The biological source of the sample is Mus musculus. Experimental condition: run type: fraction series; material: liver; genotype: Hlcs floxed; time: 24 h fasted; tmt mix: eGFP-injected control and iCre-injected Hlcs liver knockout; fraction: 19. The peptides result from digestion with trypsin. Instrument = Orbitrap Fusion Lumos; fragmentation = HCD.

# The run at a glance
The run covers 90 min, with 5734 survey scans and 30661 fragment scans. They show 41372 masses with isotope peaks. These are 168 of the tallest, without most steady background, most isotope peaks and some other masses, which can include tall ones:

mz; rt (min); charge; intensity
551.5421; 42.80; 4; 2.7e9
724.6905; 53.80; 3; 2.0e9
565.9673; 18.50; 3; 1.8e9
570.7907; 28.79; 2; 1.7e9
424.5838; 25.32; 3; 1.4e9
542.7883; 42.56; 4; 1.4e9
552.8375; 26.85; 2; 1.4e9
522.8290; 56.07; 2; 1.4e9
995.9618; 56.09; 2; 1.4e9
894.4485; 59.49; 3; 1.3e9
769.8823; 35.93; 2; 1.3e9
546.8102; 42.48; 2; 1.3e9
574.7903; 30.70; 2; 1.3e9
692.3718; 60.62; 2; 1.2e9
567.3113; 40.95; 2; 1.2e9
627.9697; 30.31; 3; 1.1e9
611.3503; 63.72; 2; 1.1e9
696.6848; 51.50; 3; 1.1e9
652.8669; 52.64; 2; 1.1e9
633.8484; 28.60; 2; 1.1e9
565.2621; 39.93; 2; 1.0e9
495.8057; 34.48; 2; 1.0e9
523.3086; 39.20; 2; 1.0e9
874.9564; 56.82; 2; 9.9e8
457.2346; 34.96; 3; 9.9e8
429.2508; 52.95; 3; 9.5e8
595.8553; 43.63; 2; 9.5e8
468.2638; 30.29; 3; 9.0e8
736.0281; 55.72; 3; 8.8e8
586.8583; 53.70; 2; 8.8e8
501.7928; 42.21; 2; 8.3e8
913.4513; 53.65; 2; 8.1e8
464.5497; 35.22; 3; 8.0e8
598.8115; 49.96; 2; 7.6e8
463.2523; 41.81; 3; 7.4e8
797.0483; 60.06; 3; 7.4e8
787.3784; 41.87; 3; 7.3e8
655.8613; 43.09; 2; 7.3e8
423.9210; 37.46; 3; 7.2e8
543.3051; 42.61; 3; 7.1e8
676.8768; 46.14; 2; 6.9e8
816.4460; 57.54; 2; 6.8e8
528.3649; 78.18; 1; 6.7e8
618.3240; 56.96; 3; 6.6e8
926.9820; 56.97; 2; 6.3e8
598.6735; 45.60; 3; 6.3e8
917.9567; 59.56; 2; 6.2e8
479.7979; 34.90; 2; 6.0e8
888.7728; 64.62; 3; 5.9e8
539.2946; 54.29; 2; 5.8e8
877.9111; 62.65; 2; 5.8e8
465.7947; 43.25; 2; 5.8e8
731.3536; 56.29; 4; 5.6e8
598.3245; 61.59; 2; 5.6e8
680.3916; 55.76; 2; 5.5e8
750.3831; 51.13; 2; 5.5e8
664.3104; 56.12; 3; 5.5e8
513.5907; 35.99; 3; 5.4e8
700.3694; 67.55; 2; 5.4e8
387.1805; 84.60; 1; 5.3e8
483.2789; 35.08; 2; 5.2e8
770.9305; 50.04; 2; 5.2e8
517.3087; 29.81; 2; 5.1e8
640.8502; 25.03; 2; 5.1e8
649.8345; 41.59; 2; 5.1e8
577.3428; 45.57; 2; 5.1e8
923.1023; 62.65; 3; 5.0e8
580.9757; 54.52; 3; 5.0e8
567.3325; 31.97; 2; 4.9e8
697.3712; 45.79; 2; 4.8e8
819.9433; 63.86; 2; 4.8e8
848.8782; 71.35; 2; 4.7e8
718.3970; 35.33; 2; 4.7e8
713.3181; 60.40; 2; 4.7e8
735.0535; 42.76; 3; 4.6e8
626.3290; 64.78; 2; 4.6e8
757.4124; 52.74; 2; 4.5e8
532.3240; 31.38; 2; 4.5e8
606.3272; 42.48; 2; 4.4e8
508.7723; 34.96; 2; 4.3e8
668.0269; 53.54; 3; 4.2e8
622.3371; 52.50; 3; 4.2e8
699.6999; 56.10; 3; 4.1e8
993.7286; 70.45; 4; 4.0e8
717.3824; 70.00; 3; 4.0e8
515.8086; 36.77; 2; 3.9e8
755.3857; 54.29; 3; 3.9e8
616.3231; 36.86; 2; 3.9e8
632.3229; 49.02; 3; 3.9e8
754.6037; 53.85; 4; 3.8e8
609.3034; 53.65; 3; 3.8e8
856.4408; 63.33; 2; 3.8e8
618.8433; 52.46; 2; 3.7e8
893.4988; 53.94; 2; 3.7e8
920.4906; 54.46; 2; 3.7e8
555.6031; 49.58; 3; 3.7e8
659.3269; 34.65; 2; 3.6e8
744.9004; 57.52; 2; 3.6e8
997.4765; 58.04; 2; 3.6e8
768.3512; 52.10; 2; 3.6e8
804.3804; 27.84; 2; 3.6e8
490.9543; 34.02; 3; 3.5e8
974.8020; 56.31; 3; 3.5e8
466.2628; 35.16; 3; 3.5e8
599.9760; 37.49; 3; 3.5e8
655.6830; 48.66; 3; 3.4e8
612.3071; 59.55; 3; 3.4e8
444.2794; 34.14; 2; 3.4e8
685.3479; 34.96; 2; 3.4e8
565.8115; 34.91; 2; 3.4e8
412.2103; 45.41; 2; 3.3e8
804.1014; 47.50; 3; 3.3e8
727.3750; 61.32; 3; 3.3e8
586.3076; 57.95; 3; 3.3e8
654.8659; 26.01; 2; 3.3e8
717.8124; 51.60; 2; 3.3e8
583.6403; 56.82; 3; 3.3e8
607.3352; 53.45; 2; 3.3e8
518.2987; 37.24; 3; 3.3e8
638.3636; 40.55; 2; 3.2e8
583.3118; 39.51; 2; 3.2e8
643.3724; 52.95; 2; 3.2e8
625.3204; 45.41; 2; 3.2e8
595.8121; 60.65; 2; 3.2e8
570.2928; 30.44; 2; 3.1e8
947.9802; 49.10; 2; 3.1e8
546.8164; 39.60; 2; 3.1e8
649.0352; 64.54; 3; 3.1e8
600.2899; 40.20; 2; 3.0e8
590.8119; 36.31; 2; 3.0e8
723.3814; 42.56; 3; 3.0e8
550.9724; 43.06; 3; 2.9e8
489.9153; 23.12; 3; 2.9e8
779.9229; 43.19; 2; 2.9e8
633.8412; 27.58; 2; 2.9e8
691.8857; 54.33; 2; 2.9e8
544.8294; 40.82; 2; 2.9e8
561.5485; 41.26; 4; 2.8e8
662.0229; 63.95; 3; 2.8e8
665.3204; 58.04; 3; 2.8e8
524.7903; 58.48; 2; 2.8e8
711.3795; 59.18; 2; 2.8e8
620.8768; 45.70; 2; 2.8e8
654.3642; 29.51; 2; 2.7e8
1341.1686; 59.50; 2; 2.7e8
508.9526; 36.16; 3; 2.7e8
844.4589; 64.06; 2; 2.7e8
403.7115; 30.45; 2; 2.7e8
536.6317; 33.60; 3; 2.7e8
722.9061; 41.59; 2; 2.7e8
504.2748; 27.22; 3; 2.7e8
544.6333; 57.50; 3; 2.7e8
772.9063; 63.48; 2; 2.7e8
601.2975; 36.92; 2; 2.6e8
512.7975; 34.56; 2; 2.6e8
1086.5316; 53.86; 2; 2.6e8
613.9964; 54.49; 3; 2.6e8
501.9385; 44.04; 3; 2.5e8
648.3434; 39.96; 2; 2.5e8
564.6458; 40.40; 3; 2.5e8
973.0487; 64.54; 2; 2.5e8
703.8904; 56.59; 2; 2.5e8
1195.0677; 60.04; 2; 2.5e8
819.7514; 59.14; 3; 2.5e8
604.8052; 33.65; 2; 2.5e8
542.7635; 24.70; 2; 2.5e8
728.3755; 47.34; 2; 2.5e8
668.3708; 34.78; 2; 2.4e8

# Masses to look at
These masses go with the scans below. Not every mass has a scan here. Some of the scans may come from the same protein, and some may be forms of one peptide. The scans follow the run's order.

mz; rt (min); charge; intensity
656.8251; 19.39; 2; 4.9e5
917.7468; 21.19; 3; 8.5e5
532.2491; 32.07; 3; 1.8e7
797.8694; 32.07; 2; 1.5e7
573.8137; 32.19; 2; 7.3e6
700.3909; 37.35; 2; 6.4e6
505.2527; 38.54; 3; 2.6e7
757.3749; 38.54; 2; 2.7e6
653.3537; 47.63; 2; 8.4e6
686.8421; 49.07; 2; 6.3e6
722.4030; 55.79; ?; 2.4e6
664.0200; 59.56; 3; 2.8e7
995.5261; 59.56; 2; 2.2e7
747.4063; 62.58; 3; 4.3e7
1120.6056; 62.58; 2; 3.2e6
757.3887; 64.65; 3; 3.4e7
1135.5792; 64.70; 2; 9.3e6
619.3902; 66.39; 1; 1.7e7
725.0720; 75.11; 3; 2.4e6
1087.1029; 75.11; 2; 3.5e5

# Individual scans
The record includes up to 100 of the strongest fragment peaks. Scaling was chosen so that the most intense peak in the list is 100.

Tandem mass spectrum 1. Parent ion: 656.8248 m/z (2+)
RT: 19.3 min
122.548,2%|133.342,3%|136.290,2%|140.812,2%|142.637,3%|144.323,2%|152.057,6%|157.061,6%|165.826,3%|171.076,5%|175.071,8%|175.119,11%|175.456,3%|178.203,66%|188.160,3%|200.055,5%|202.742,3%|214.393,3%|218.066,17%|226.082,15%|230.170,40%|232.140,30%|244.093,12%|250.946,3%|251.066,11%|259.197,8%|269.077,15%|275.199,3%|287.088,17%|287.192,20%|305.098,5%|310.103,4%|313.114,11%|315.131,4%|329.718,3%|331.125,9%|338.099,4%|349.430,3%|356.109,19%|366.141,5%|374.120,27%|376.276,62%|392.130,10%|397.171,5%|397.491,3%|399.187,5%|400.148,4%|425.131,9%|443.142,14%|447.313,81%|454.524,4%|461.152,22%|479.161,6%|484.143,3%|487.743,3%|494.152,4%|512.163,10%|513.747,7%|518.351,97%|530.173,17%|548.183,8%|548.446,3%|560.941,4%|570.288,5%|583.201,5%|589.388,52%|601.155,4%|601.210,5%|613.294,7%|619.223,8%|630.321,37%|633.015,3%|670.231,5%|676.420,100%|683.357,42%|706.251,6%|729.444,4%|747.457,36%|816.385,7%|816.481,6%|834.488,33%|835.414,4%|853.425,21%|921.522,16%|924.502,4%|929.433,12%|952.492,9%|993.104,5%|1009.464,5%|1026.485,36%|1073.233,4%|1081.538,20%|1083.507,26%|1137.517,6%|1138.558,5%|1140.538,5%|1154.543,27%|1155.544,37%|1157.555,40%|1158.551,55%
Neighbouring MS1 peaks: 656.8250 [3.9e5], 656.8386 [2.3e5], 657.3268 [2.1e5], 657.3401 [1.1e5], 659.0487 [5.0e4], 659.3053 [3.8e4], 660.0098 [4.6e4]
Ranking: not identified

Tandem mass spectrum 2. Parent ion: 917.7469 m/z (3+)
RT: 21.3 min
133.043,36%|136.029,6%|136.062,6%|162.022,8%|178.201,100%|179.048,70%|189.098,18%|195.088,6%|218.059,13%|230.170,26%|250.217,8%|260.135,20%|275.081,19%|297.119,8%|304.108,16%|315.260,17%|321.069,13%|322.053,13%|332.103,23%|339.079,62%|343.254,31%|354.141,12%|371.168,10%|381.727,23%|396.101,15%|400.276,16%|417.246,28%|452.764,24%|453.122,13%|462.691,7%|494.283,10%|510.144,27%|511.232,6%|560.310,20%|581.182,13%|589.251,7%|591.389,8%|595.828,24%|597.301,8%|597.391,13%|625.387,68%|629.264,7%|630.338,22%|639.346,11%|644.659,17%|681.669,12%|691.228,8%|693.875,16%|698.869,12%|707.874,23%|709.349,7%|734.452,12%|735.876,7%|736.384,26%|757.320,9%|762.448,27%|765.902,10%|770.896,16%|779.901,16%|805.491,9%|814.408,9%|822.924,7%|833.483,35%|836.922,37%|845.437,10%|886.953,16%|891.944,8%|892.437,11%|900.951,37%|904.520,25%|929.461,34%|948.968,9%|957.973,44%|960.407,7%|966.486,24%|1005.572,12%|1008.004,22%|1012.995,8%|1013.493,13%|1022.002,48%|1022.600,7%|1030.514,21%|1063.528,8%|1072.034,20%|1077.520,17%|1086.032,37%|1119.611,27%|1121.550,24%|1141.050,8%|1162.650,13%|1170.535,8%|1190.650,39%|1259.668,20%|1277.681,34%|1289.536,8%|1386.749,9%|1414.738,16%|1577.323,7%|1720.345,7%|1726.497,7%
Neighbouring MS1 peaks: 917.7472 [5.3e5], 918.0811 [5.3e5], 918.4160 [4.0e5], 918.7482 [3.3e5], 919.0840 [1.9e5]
Ranking: {"(+229.16)-IGPQHAATNASHGSNQGGQQAGGGC(+57.02)C(+57.02)": "99%"}
From: Ras-related protein Rab-2A (Rab2a, P53994)
What each peak is: 179.048 = y1, 625.387 = b4, 339.079 = y2, 1022.002 = b19++, 957.973 = b18++, 1190.650 = b10, 1086.032 = b20++, 900.951 = b16++, 836.922 = b15++, 133.043 = immonium C(cam), 833.483 = b6, 929.461 = b17++, 1277.681 = b11, 343.254 = b1, 417.246 = b6++, 762.448 = b5, 510.144 = y5, 1119.611 = b9, 230.170 = whole tag, 736.384 = b13++, 904.520 = b7, 452.764 = b7++, 1121.550 = b21++, 595.828 = b10++, 381.727 = b5++, 707.874 = b12++, 332.103 = internal GGGC(+57.02), 630.338 = b11-H2O++, 560.310 = b9++, 1259.668 = b11-H2O, 275.081 = internal GGC(+57.02), 1077.520 = b20-NH3++, 315.260 = a1, 770.896 = b14-H2O++, 779.901 = b14++, 1414.738 = b12, 400.276 = b2, 396.101 = y3, 597.391 = a4, 453.122 = y4, 218.059 = internal GC(+57.02), 1162.650 = a10, 321.069 = y2-H2O, 1013.493 = b19-NH3++, 581.182 = y6, 1005.572 = b8, 698.869 = b12-H2O++, 734.452 = a5, 639.346 = b11++, 892.437 = b16-NH3++, 371.168 = internal QGGQ, 494.283 = b8-H2O++, 805.491 = a6, 948.968 = b18-H2O++, 1386.749 = a12, 1012.995 = b19-H2O++, 1141.050 = b22-H2O++, 891.944 = b16-H2O++, 195.088 = internal HG

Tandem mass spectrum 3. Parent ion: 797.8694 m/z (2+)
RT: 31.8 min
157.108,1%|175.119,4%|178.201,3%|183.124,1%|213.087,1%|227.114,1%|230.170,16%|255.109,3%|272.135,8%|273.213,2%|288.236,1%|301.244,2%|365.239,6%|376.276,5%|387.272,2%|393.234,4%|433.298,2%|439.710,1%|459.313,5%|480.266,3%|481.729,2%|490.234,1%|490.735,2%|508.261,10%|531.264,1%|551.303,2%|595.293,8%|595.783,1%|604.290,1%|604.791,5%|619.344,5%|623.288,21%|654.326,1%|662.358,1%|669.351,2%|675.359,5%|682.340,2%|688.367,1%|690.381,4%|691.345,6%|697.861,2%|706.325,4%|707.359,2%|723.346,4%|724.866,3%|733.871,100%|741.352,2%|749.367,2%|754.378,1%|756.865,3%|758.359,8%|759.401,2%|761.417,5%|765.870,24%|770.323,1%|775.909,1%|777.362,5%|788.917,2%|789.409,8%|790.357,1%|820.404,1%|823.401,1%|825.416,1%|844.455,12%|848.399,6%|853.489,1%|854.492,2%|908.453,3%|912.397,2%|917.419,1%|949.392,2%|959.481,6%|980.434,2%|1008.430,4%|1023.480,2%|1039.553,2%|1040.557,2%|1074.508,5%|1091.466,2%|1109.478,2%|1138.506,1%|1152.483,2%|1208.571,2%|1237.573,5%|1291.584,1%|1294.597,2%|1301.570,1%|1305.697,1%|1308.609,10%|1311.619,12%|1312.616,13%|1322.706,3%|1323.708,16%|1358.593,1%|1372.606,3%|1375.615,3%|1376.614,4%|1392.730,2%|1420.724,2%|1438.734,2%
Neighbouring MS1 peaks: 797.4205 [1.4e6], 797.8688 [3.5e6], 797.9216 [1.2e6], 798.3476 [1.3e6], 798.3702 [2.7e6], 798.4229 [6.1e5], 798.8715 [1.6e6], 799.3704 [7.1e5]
Ranking: {"(+229.16)-YDDM(+15.99)AAC(+57.02)M(+15.99)K(+229.16)": "90%"}
From: 14-3-3 protein zeta/delta (Ywhaz, P63101)
What each peak is: 765.870 = p-CH4SO++, 623.288 = b3, 230.170 = whole tag, 508.261 = b2, 595.293 = a3, 848.399 = b6-CH4SO, 365.239 = a1, 619.344 = y3-CH4SO, 777.362 = b5-CH4SO, 761.417 = y5-CH4SO, 459.313 = y2-CH4SO, 376.276 = y1, 690.381 = y4-CH4SO, 393.234 = b1, 1008.430 = b7-CH4SO, 706.325 = b4-CH4SO, 480.266 = a2, 908.453 = y6-CH4SO, 912.397 = b6, 1023.480 = y7-CH4SO, 1138.506 = y8-CH4SO, 770.323 = b4, 825.416 = y5, 754.378 = y4

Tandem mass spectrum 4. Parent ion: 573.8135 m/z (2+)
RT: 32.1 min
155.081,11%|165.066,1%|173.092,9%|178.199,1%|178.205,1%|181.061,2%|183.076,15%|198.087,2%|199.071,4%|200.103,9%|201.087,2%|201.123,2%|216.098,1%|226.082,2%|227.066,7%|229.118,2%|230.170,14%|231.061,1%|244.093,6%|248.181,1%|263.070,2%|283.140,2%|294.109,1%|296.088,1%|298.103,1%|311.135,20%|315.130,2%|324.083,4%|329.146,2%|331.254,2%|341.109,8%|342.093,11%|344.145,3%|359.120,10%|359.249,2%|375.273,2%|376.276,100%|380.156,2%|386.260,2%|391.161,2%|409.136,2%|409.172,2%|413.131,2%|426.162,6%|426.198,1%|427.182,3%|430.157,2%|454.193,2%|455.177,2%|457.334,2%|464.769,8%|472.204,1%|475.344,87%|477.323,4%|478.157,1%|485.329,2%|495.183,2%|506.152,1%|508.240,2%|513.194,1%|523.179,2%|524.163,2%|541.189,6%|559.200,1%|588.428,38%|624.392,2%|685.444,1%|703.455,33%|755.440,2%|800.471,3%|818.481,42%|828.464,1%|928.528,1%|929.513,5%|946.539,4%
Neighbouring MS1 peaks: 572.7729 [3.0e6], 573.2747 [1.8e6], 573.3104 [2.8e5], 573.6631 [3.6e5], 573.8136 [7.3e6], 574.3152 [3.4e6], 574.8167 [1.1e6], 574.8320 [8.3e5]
Ranking: {"EAQDDLVK(+229.16)": "99%"}
From: Ezrin (Ezr, P26040)
What each peak is: 376.276 = y1, 475.344 = y2, 818.481 = y5, 588.428 = y3, 703.455 = y4, 311.135 = b3-H2O, 183.076 = b2-H2O, 230.170 = whole tag, 359.120 = internal QDD, 173.092 = a2, 200.103 = internal AQ, 464.769 = y6-H2O++, 244.093 = internal QD, 426.162 = b4-H2O, 541.189 = b5-H2O, 929.513 = y6-NH3, 946.539 = y6, 800.471 = y5-H2O, 344.145 = internal DDL, 201.087 = b2, 329.146 = b3, 359.249 = y1-NH3, 430.157 = internal AQDD, 229.118 = internal DL, 201.123 = internal DL-CO, 315.130 = internal AQD, 457.334 = y2-H2O, 685.444 = y4-H2O, 472.204 = internal QDDL, 559.200 = b5, 216.098 = internal QD-CO, 231.061 = internal DD, 928.528 = y6-H2O

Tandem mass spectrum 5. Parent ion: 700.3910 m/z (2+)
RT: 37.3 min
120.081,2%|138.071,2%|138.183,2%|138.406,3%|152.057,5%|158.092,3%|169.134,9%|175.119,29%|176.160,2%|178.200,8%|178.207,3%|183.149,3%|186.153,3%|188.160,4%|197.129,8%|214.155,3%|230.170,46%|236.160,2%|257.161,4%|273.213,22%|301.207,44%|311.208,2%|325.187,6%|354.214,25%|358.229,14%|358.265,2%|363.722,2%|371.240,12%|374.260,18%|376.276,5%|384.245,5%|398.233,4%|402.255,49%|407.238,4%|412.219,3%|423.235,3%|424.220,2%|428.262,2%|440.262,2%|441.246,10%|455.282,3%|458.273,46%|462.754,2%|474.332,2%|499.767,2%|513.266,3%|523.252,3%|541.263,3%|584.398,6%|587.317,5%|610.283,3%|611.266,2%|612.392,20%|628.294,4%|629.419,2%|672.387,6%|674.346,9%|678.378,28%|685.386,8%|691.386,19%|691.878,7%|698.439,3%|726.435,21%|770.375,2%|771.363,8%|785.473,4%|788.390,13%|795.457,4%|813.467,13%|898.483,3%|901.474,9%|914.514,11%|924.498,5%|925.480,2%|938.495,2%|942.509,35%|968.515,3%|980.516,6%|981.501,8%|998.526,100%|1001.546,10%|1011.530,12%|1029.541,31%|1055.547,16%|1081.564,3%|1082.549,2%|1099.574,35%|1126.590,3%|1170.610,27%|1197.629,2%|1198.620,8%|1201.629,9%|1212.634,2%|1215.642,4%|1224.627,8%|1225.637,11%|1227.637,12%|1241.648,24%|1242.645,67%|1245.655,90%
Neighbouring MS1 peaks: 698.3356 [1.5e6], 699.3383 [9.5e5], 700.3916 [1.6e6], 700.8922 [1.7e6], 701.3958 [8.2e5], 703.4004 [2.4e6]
Ranking: {"(+229.16)-ATPLNSESPVR": "99%"}
From: C2 domain-containing protein 2 (C2cd2, E9Q3C1)
What each peak is: 998.526 = y9, 402.255 = b2, 230.170 = whole tag, 458.273 = y4, 301.207 = b1, 942.509 = b7, 1099.574 = y10, 1029.541 = b8, 175.119 = y1, 354.214 = y3-NH3, 273.213 = a1, 726.435 = b5, 612.392 = b4, 691.386 = p-H2O++, 374.260 = a2, 813.467 = b6, 788.390 = y7, 1011.530 = b8-H2O, 371.240 = y3, 914.514 = a7, 441.246 = y4-NH3, 1001.546 = a8, 901.474 = y8, 169.134 = internal PV-CO, 674.346 = y6, 771.363 = y7-NH3, 981.501 = y9-NH3, 197.129 = internal PV, 691.878 = p-NH3++, 584.398 = a4, 325.187 = internal PLN, 980.516 = y9-H2O, 587.317 = y5, 924.498 = b7-H2O, 384.245 = b2-H2O, 257.161 = y2-NH3, 628.294 = internal PLNSES, 795.457 = b6-H2O, 785.473 = a6, 698.439 = a5, 1081.564 = y10-H2O, 1126.590 = b9, 412.219 = internal PLNS, 158.092 = y1-NH3, 541.263 = internal PLNSE, 440.262 = y4-H2O, 925.480 = b7-NH3, 1082.549 = y10-NH3, 499.767 = y9++, 770.375 = y7-H2O

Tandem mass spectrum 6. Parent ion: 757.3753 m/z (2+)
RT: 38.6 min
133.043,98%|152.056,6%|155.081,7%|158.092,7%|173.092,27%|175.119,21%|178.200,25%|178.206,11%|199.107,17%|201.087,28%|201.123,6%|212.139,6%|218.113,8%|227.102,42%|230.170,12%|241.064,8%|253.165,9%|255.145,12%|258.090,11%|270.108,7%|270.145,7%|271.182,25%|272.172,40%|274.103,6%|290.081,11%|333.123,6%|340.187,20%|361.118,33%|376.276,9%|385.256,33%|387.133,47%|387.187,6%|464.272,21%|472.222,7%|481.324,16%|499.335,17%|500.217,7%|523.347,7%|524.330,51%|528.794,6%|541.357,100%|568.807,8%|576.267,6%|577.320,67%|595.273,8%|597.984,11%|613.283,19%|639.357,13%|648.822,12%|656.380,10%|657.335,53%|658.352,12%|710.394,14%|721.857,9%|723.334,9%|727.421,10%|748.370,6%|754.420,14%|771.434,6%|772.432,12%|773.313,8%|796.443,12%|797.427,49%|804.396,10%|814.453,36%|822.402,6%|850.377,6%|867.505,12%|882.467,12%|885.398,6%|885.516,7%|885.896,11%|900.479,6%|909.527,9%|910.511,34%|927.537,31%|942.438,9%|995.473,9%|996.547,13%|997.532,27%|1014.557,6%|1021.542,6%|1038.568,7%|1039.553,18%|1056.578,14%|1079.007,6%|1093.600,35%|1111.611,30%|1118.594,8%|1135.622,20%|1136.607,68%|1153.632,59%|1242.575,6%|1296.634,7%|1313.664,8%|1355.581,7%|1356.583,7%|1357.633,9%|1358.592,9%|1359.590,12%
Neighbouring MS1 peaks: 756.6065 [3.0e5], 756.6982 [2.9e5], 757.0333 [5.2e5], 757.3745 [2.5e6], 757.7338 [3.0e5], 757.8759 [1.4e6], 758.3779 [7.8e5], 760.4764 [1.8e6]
Ranking: {"AEC(+57.02)PELSADLRPR": "99%"}
From: Alpha-tocopherol transfer protein (Ttpa, Q8BWP5)
What each peak is: 541.357 = y4, 133.043 = immonium C(cam), 1136.607 = y10-NH3, 577.320 = y10++, 1153.632 = y10, 657.335 = y11++, 524.330 = y4-NH3, 797.427 = y7-NH3, 387.133 = internal EC(+57.02)P, 227.102 = internal PE, 272.172 = y2, 814.453 = y7, 910.511 = y8-NH3, 361.118 = b3, 927.537 = y8, 201.087 = b2, 173.092 = a2, 175.119 = y1, 464.272 = y8++, 1135.622 = y10-H2O, 340.187 = internal PEL, 613.283 = b11-NH3++, 1039.553 = y9-NH3, 199.107 = internal PE-CO, 710.394 = y6-NH3, 1056.578 = y9, 639.357 = y5-NH3, 648.822 = y11-NH3++, 255.145 = y2-NH3, 796.443 = y7-H2O, 258.090 = internal C(+57.02)P, 290.081 = internal EC(+57.02), 656.380 = y5, 727.421 = y6, 909.527 = y8-H2O, 721.857 = y12++, 568.807 = y10-NH3++, 1313.664 = y11, 1296.634 = y11-NH3, 523.347 = y4-H2O, 500.217 = internal C(+57.02)PEL, 1038.568 = y9-H2O, 158.092 = y1-NH3, 1242.575 = b11, 333.123 = a3, 748.370 = p-H2O++, 528.794 = y9++, 201.123 = internal LS, 387.187 = internal LSAD, 274.103 = internal SAD

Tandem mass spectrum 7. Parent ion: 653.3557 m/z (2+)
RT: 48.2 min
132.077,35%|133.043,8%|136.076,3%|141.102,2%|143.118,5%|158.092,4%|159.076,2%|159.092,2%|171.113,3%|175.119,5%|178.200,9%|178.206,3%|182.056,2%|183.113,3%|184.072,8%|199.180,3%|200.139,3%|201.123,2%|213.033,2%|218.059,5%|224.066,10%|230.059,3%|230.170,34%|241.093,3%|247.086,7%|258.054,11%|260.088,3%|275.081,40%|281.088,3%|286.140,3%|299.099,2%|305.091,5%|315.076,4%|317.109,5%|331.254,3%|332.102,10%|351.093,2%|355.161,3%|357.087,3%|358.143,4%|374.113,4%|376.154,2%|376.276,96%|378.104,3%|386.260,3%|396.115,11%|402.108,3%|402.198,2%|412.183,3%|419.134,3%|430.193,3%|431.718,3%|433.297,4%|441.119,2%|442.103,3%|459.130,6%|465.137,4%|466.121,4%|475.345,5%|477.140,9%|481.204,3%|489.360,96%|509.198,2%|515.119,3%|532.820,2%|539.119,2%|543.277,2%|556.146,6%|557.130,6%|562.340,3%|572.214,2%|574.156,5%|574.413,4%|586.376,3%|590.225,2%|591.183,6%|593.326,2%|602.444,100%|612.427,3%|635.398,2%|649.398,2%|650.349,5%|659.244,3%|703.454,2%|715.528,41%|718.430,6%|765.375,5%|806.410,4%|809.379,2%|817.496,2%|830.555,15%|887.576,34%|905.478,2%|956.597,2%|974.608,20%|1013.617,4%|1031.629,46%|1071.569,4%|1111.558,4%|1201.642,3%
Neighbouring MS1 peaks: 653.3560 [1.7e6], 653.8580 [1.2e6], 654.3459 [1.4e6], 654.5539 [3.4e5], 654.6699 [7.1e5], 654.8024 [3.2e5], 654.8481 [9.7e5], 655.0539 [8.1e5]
Ranking: {"NC(+57.02)GSGDILLK(+229.16)": "99%"}
From: Protein Njmu-R1 (Q9CYI0)
What each peak is: 602.444 = y3, 376.276 = y1, 489.360 = y2, 1031.629 = y8, 715.528 = y4, 275.081 = b2, 887.576 = y6, 230.170 = whole tag, 974.608 = y7, 830.555 = y5, 258.054 = b2-NH3, 332.102 = b3, 133.043 = immonium C(cam), 247.086 = a2, 591.183 = b6, 459.130 = b5-NH3, 218.059 = internal C(+57.02)G, 305.091 = internal C(+57.02)GS, 317.109 = internal GSGD, 574.156 = b6-NH3, 1013.617 = y8-H2O, 315.076 = b3-NH3, 419.134 = b4, 286.140 = internal GDI, 402.108 = b4-NH3, 260.088 = internal SGD, 956.597 = y7-H2O

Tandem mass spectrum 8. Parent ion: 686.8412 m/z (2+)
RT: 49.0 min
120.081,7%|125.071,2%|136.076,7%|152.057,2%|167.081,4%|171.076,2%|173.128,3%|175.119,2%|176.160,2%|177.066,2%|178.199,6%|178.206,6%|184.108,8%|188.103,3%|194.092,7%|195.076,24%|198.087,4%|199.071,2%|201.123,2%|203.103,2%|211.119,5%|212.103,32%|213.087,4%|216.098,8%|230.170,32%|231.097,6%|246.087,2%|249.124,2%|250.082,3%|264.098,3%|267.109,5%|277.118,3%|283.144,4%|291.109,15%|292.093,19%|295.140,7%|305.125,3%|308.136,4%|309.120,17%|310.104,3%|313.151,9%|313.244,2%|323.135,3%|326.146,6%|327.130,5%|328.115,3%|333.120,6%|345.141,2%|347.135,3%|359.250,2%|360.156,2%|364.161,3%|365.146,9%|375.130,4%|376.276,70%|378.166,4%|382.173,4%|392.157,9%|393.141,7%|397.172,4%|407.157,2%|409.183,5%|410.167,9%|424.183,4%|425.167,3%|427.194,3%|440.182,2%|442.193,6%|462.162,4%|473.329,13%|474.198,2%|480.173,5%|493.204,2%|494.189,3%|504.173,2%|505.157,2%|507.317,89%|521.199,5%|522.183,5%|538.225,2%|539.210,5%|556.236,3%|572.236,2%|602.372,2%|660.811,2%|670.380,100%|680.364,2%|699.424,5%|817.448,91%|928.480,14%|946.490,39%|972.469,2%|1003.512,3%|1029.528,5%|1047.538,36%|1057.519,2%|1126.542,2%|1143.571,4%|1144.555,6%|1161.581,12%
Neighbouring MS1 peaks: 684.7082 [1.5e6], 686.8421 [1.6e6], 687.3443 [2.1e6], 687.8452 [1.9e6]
Ranking: {"NPNTEFYMK(+229.16)": "99%"}
From: Cytochrome P450 2A4 (Cyp2a4, P15392) (or a close relative)
What each peak is: 670.380 = y3, 817.448 = y4, 507.317 = y2, 376.276 = y1, 946.490 = y5, 1047.538 = y6, 230.170 = whole tag, 212.103 = b2, 195.076 = b2-NH3, 309.120 = b3-NH3, 928.480 = y5-H2O, 1161.581 = y7, 313.151 = internal PNT, 410.167 = b4-NH3, 184.108 = a2, 216.098 = internal NT, 136.076 = immonium Y, 194.092 = b2-H2O, 295.140 = internal PNT-H2O, 120.081 = immonium F, 1144.555 = y7-NH3, 231.097 = internal TE, 442.193 = internal PNTE, 326.146 = b3, 327.130 = internal NTE-H2O, 409.183 = b4-H2O, 1029.528 = y6-H2O, 539.210 = b5-NH3, 308.136 = b3-H2O, 1143.571 = y7-H2O, 198.087 = internal NT-H2O, 213.087 = internal TE-H2O, 378.166 = internal TEF, 427.194 = b4, 188.103 = internal NT-CO, 556.236 = b5, 277.118 = internal EF, 203.103 = internal TE-CO, 345.141 = internal NTE, 360.156 = internal TEF-H2O, 538.225 = b5-H2O, 249.124 = internal EF-CO, 440.182 = internal EFY, 359.250 = y1-NH3

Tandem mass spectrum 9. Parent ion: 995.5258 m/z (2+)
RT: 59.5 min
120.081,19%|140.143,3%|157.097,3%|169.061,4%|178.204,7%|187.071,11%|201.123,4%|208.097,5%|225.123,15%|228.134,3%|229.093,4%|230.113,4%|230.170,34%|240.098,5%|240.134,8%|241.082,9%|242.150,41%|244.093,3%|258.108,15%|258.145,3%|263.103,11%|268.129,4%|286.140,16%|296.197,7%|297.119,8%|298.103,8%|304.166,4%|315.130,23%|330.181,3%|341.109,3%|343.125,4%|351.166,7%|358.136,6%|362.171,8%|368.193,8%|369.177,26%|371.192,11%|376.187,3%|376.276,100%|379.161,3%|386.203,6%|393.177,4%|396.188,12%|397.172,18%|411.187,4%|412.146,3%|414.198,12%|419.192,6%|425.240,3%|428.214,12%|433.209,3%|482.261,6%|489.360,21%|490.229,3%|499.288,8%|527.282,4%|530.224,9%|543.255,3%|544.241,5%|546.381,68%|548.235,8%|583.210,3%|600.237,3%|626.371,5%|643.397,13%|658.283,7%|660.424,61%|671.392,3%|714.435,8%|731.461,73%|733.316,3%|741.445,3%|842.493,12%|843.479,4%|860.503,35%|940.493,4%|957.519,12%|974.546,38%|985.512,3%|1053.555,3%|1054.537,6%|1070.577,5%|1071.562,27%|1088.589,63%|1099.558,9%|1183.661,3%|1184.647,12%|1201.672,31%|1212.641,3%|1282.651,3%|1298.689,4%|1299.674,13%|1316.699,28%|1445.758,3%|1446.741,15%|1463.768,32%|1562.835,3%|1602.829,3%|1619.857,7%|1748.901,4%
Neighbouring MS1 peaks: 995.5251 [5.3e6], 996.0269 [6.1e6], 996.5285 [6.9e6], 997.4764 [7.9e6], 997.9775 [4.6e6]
Ranking: {"IQEGVFDINNEANGIK(+229.16)": "99%"}
From: Ras-related protein Rab-2A (Rab2a, P53994)
What each peak is: 376.276 = y1, 731.461 = y5, 546.381 = y3, 1088.589 = y8, 660.424 = y4, 242.150 = b2, 974.546 = y7, 860.503 = y6, 230.170 = whole tag, 1463.768 = y11, 1201.672 = y9, 1316.699 = y10, 1071.562 = y8-NH3, 315.130 = internal QEG, 489.360 = y2, 120.081 = immonium F, 286.140 = internal EGV, 1446.741 = y11-NH3, 258.108 = internal QE, 225.123 = b2-NH3, 1299.674 = y10-NH3, 643.397 = y4-NH3, 414.198 = internal QEGV, 1184.647 = y9-NH3, 842.493 = y6-H2O, 957.519 = y7-NH3, 428.214 = b4, 371.192 = b3, 187.071 = internal EG, 263.103 = internal FD, 499.288 = a5, 362.171 = internal VFD, 714.435 = y5-NH3, 297.119 = internal QEG-H2O, 1619.857 = y13, 358.136 = internal NNE, 419.192 = internal GVFD, 1070.577 = y8-H2O, 240.098 = internal QE-H2O, 268.129 = internal EGV-H2O, 229.093 = internal NN, 1748.901 = y14, 304.166 = internal GVF, 411.187 = b4-NH3, 527.282 = b5, 843.479 = y6-NH3, 169.061 = internal EG-H2O, 230.113 = internal QE-CO, 1298.689 = y10-H2O, 433.209 = internal EGVF, 376.187 = internal FDI, 244.093 = internal NE, 1602.829 = y13-NH3, 228.134 = internal IN, 157.097 = internal GV, 490.229 = internal FDIN, 1562.835 = y12, 1445.758 = y11-H2O, 1183.661 = y9-H2O

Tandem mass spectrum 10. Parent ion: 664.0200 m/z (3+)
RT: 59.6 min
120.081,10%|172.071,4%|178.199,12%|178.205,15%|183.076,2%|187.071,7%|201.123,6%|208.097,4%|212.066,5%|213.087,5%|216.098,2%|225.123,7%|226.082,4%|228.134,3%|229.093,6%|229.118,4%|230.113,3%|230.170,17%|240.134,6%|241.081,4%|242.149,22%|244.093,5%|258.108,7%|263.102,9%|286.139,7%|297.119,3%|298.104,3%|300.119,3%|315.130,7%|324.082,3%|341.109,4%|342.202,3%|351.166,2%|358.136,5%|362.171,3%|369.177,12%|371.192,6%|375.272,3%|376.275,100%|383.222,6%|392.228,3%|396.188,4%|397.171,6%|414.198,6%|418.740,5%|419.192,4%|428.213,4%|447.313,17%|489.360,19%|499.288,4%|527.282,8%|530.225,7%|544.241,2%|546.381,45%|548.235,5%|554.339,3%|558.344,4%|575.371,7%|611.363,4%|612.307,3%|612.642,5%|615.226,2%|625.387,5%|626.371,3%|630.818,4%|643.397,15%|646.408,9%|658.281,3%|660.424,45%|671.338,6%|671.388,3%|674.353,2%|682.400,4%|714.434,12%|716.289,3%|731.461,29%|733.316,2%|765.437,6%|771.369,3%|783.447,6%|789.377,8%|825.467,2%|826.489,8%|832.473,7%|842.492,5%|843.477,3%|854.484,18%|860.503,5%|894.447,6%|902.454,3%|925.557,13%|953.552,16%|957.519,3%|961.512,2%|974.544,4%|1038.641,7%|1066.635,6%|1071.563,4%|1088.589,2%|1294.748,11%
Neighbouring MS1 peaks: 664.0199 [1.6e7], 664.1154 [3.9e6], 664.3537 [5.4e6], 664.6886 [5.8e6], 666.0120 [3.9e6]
The same neutral mass as scan 9, in a different charge state and at about the same time. Recurring here: that scan's y1, y2, y3, y4, y5, y6, y7 and y8.
Ranking: {"IQEGVFDINNEANGIK(+229.16)": "99%"}
From: Ras-related protein Rab-2A (Rab2a, P53994)
What each peak is: 376.275 = y1, 660.424 = y4, 546.381 = y3, 731.461 = y5, 242.149 = b2, 489.360 = y2, 230.170 = whole tag, 643.397 = y4-NH3, 714.434 = y5-NH3, 120.081 = immonium F, 263.102 = internal FD, 789.377 = b7, 527.282 = b5, 225.123 = b2-NH3, 286.139 = internal EGV, 315.130 = internal QEG, 187.071 = internal EG, 258.108 = internal QE, 371.192 = b3, 414.198 = internal QEGV, 229.093 = internal NN, 201.123 = internal DI-CO, 842.492 = y6-H2O, 358.136 = internal NNE, 244.093 = internal NE, 860.503 = y6, 1071.563 = y8-NH3, 428.213 = b4, 229.118 = internal DI, 419.192 = internal GVFD, 499.288 = a5, 974.544 = y7, 226.082 = internal NE-H2O, 172.071 = internal NG, 228.134 = internal IN, 297.119 = internal QEG-H2O, 843.477 = y6-NH3, 362.171 = internal VFD, 902.454 = b8, 771.369 = b7-H2O, 957.519 = y7-NH3, 230.113 = internal QE-CO, 216.098 = internal NE-CO, 1088.589 = y8, 674.353 = b6

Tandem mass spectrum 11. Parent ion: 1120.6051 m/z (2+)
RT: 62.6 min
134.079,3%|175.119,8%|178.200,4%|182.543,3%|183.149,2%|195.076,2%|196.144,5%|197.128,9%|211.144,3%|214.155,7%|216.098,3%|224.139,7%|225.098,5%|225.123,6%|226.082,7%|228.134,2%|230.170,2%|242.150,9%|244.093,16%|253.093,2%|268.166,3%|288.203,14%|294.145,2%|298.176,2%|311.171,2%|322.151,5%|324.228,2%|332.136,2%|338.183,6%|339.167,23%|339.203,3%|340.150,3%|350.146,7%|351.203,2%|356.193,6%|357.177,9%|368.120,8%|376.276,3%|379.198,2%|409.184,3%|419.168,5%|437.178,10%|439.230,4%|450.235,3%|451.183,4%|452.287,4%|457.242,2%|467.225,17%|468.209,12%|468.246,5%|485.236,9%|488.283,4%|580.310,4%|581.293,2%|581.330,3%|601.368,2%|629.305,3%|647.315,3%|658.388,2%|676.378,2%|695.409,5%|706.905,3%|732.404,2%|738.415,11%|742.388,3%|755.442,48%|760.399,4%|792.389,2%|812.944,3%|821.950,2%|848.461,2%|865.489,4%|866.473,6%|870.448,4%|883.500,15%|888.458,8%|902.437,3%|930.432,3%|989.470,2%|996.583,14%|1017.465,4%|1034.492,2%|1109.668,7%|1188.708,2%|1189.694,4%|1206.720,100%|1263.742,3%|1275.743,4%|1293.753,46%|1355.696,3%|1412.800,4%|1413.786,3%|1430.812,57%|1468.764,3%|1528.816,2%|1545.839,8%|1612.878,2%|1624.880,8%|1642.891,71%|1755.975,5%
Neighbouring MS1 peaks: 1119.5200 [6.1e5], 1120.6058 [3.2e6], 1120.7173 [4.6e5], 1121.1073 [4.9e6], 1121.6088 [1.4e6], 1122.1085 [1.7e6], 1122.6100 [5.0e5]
Ranking: {"QLNELPDHSPLLQPGLAELR": "99%"}
From: Alpha-tocopherol transfer protein (Ttpa, Q8BWP5)
What each peak is: 1206.720 = y11, 1642.891 = y15, 1430.812 = y13, 755.442 = y7, 1293.753 = y12, 339.167 = b3-NH3, 467.225 = b4-H2O, 244.093 = internal NE, 883.500 = y8, 288.203 = y2, 996.583 = y9, 468.209 = b4-NH3, 738.415 = y7-NH3, 437.178 = internal PDHS, 357.177 = internal LNE, 242.150 = b2, 485.236 = b4, 1545.839 = y14, 175.119 = y1, 1624.880 = y15-H2O, 214.155 = a2, 226.082 = internal NE-H2O, 350.146 = internal PDH, 224.139 = b2-H2O, 1109.668 = y10, 338.183 = b3-H2O, 225.123 = b2-NH3, 866.473 = y8-NH3, 356.193 = b3, 225.098 = internal HS, 468.246 = internal PGLAE, 1755.975 = y16, 322.151 = internal HSP, 1017.465 = b9-NH3, 1189.694 = y11-NH3, 580.310 = b5-H2O, 452.287 = internal PLLQ, 1275.743 = y12-H2O, 1412.800 = y13-H2O, 865.489 = y8-H2O, 488.283 = y4, 706.905 = y13-H2O++, 339.203 = internal LQP, 211.144 = internal LP, 1413.786 = y13-NH3, 581.330 = internal PGLAEL, 268.166 = internal PGL, 216.098 = internal NE-CO, 812.944 = y15-H2O++, 647.315 = internal PDHSPL, 930.432 = b8-NH3, 821.950 = y15++, 792.389 = b7-H2O, 228.134 = internal LN, 1034.492 = b9, 658.388 = y6, 253.093 = internal DH, 1188.708 = y11-H2O, 183.149 = internal LP-CO, 457.242 = a4, 1528.816 = y14-NH3, 581.293 = b5-NH3, 601.368 = y5, 324.228 = internal PLL, 298.176 = internal SPL

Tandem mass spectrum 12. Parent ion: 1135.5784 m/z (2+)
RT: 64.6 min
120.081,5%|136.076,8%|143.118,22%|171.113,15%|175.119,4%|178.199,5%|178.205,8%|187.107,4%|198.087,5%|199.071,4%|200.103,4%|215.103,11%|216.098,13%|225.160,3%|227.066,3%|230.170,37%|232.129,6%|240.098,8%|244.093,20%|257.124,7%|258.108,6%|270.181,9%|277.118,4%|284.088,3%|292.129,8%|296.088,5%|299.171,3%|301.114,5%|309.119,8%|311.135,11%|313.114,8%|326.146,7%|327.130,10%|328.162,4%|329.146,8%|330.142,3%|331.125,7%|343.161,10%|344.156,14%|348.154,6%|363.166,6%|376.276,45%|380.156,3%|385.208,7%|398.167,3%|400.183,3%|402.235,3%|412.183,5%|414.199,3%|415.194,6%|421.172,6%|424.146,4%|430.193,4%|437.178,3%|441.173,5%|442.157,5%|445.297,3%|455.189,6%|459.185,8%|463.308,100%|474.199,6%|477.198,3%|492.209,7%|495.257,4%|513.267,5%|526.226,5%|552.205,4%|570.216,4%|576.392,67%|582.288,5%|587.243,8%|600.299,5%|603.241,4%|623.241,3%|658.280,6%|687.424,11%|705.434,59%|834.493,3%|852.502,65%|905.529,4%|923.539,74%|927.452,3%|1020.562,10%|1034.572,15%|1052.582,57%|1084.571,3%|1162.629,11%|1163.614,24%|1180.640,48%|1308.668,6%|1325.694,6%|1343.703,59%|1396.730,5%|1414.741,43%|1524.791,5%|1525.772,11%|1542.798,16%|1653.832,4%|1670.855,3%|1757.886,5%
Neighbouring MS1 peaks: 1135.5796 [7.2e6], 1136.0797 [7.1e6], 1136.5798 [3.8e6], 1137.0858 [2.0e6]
Ranking: {"GIVDQSQQAYQEAFEISK(+229.16)": "99%"}
From: 14-3-3 protein zeta/delta (Ywhaz, P63101)
What each peak is: 463.308 = y2, 923.539 = y6, 576.392 = y3, 852.502 = y5, 1343.703 = y9, 705.434 = y4, 1052.582 = y7, 1180.640 = y8, 376.276 = y1, 1414.741 = y10, 230.170 = whole tag, 1163.614 = y8-NH3, 143.118 = a2, 244.093 = internal DQ, 1542.798 = y11, 1034.572 = y7-H2O, 171.113 = b2, 344.156 = internal QSQ, 216.098 = internal QS, 215.103 = internal VD, 1162.629 = y8-H2O, 311.135 = internal QEA-H2O, 1525.772 = y11-NH3, 687.424 = y4-H2O, 343.161 = internal VDQ, 270.181 = b3, 329.146 = internal QEA, 313.114 = internal DQS-H2O, 240.098 = internal QE-H2O, 459.185 = internal DQSQ, 292.129 = internal YQ, 136.076 = immonium Y, 385.208 = b4, 492.209 = internal AYQE, 331.125 = internal DQS, 326.146 = internal QSQ-H2O, 257.124 = internal QQ, 258.108 = internal QE, 348.154 = internal EAF, 415.194 = internal SQQA, 363.166 = internal QAY, 421.172 = internal YQE, 1325.694 = y9-H2O, 198.087 = internal QS-H2O, 513.267 = b5, 1757.886 = y13, 600.299 = b6, 120.081 = immonium F, 582.288 = b6-H2O, 1524.791 = y11-H2O, 1396.730 = y10-H2O, 430.193 = internal VDQS, 905.529 = y6-H2O, 328.162 = internal QQA, 1653.832 = y12-NH3, 187.107 = internal VD-CO, 277.118 = internal FE, 200.103 = internal QA, 495.257 = b5-H2O, 1670.855 = y12, 445.297 = y2-H2O, 330.142 = internal EAF-H2O, 477.198 = internal EAFE, 834.493 = y5-H2O, 927.452 = b9

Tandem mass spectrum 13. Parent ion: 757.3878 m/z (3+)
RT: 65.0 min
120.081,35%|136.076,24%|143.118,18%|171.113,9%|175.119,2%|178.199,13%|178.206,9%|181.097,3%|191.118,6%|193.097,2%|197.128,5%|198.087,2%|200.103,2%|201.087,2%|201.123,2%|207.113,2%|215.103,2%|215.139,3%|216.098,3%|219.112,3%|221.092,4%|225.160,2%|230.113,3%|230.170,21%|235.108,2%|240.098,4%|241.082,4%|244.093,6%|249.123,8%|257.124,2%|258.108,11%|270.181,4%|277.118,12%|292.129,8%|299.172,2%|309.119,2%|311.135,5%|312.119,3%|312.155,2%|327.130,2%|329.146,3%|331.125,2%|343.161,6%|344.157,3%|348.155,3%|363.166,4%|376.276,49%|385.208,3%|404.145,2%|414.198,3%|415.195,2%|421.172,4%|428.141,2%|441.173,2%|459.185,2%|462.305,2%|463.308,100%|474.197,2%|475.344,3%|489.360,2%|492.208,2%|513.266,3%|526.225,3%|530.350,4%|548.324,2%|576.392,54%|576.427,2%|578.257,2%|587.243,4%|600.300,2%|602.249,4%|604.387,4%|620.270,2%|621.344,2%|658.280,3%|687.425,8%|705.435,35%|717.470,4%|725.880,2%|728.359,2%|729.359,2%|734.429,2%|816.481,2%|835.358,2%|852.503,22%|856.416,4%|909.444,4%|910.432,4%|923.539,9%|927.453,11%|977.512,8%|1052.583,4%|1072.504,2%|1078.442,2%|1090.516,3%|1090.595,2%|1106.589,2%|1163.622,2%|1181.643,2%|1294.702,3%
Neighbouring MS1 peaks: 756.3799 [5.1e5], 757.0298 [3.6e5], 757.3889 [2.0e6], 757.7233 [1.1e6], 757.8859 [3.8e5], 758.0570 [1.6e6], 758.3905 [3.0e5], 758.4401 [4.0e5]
Same neutral mass as scan 12, in a different charge state and at about the same time. The peaks in common include that scan's b9, y1, y2, y3, y4, y5, y6 and y7.
Ranking: {"GIVDQSQQAYQEAFEISK(+229.16)": "99%"}
From: 14-3-3 protein zeta/delta (Ywhaz, P63101)
What each peak is: 463.308 = y2, 576.392 = y3, 376.276 = y1, 705.435 = y4, 120.081 = immonium F, 136.076 = immonium Y, 852.503 = y5, 230.170 = whole tag, 143.118 = a2, 277.118 = internal FE, 258.108 = internal QE, 927.453 = b9, 923.539 = y6, 171.113 = b2, 249.123 = internal FE-CO, 292.129 = internal YQ, 687.425 = y4-H2O, 191.118 = internal AF-CO, 343.161 = internal VDQ, 244.093 = internal DQ, 311.135 = internal QEA-H2O, 363.166 = internal QAY, 856.416 = b8, 270.181 = b3, 1052.583 = y7, 910.432 = b9-NH3, 421.172 = internal YQE, 240.098 = internal QE-H2O, 909.444 = b9-H2O, 219.112 = internal AF, 329.146 = internal QEA, 385.208 = b4, 216.098 = internal QS, 344.157 = internal QSQ, 513.266 = b5, 348.155 = internal EAF, 230.113 = internal QE-CO, 1090.516 = b10, 201.087 = internal EA, 600.300 = b6, 207.113 = internal AY-CO, 1072.504 = b10-H2O, 459.185 = internal DQSQ, 198.087 = internal QS-H2O, 492.208 = internal AYQE, 331.125 = internal DQS, 415.195 = internal SQQA, 728.359 = b7, 215.103 = internal VD, 201.123 = internal IS, 200.103 = internal QA, 257.124 = internal QQ, 235.108 = internal AY, 1163.622 = y8-NH3

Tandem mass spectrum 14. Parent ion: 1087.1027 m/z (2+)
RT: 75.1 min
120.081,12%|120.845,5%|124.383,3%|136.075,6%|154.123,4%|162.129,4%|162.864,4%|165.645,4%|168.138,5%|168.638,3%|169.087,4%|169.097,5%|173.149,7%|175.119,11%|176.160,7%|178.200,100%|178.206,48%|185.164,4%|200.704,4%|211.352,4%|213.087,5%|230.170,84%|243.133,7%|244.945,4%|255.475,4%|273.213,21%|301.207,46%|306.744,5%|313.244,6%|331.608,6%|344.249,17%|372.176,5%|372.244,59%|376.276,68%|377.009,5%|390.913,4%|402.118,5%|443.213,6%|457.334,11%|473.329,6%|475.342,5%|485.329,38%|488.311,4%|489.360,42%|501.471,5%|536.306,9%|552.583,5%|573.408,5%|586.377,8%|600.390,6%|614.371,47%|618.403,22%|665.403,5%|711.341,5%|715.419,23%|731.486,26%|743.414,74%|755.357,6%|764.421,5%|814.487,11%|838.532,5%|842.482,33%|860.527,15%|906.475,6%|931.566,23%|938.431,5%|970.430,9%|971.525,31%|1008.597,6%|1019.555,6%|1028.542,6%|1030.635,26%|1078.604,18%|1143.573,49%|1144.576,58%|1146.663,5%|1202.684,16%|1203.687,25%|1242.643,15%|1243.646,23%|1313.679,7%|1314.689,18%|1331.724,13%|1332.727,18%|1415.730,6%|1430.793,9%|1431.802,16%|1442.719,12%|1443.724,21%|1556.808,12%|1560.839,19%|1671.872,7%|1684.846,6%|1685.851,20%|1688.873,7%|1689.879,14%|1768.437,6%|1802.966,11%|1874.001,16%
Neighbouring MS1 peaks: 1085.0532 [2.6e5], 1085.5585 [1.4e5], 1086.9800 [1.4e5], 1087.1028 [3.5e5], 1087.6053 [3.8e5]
Ranking: {"(+229.16)-AALEEVEGDVAELELK(+229.16)": "99%"}
From: Arf-GAP with coiled-coil, ANK repeat and PH domain-containing protein 2 (Acap2, Q6ZQK5)
What each peak is: 230.170 = whole tag, 743.414 = b5, 376.276 = y1, 372.244 = b2, 1144.576 = b9 isotope, 1143.573 = b9, 614.371 = b4, 301.207 = b1, 489.360 = y2, 485.329 = b3, 842.482 = b6, 971.525 = b7, 731.486 = y4, 1030.635 = y7, 931.566 = y6, 715.419 = a5, 1243.646 = b10 isotope, 618.403 = y3, 273.213 = a1, 1443.724 = b12 isotope, 1332.727 = y10 isotope, 1314.689 = y10-NH3, 344.249 = a2, 1202.684 = y9, 1242.643 = b10, 860.527 = y5, 1331.724 = y10, 1442.719 = b12, 457.334 = a3, 814.487 = a6, 1430.793 = y11, 586.377 = a4, 1313.679 = b11, 243.133 = internal LE, 1688.873 = y13, 1028.542 = b8, 1684.846 = b14, 600.390 = y3-H2O, 443.213 = internal ALEE, 372.176 = internal LEE

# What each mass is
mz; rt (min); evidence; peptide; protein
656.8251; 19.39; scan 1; unassigned; -
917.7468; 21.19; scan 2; (+229.16)-IGPQHAATNASHGSNQGGQQAGGGC(+57.02)C(+57.02); Rab2a
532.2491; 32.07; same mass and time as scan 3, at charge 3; (+229.16)-YDDM(+15.99)AAC(+57.02)M(+15.99)K(+229.16); Ywhaz
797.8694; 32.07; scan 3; (+229.16)-YDDM(+15.99)AAC(+57.02)M(+15.99)K(+229.16); Ywhaz
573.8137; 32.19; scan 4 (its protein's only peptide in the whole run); EAQDDLVK(+229.16); Ezr (rests on one peptide)
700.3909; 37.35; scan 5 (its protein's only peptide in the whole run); (+229.16)-ATPLNSESPVR; C2cd2 (rests on one peptide)
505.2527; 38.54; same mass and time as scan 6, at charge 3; AEC(+57.02)PELSADLRPR; Ttpa
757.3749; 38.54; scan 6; AEC(+57.02)PELSADLRPR; Ttpa
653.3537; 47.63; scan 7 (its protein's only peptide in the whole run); NC(+57.02)GSGDILLK(+229.16); Protein Njmu-R1 (Q9CYI0) (rests on one peptide)
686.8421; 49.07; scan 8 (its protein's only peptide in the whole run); NPNTEFYMK(+229.16); Cyp2a4 (or a close relative) (rests on one peptide)
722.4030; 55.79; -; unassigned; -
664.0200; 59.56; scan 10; IQEGVFDINNEANGIK(+229.16); Rab2a
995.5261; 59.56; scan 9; IQEGVFDINNEANGIK(+229.16); Rab2a
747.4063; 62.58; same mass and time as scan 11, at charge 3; QLNELPDHSPLLQPGLAELR; Ttpa
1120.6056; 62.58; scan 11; QLNELPDHSPLLQPGLAELR; Ttpa
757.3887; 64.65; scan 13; GIVDQSQQAYQEAFEISK(+229.16); Ywhaz
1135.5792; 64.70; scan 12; GIVDQSQQAYQEAFEISK(+229.16); Ywhaz
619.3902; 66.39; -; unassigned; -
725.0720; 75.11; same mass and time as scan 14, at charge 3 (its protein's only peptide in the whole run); (+229.16)-AALEEVEGDVAELELK(+229.16); Acap2 (rests on one peptide)
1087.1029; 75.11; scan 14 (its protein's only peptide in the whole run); (+229.16)-AALEEVEGDVAELELK(+229.16); Acap2 (rests on one peptide)

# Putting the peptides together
- Scans 2, 9 and 10: 2 peptides of Ras-related protein Rab-2A (Rab2a, P53994). These scans cover residues 171-212 of its 212 residues.
- Scans 3, 12 and 13: 2 peptides of 14-3-3 protein zeta/delta (Ywhaz, P63101). These scans cover residues 19-27 and 140-157 of its 245 residues.
- Scans 6 and 11: 2 peptides of Alpha-tocopherol transfer protein (Ttpa, Q8BWP5). These scans cover residues 13-32 and 78-90 of its 278 residues.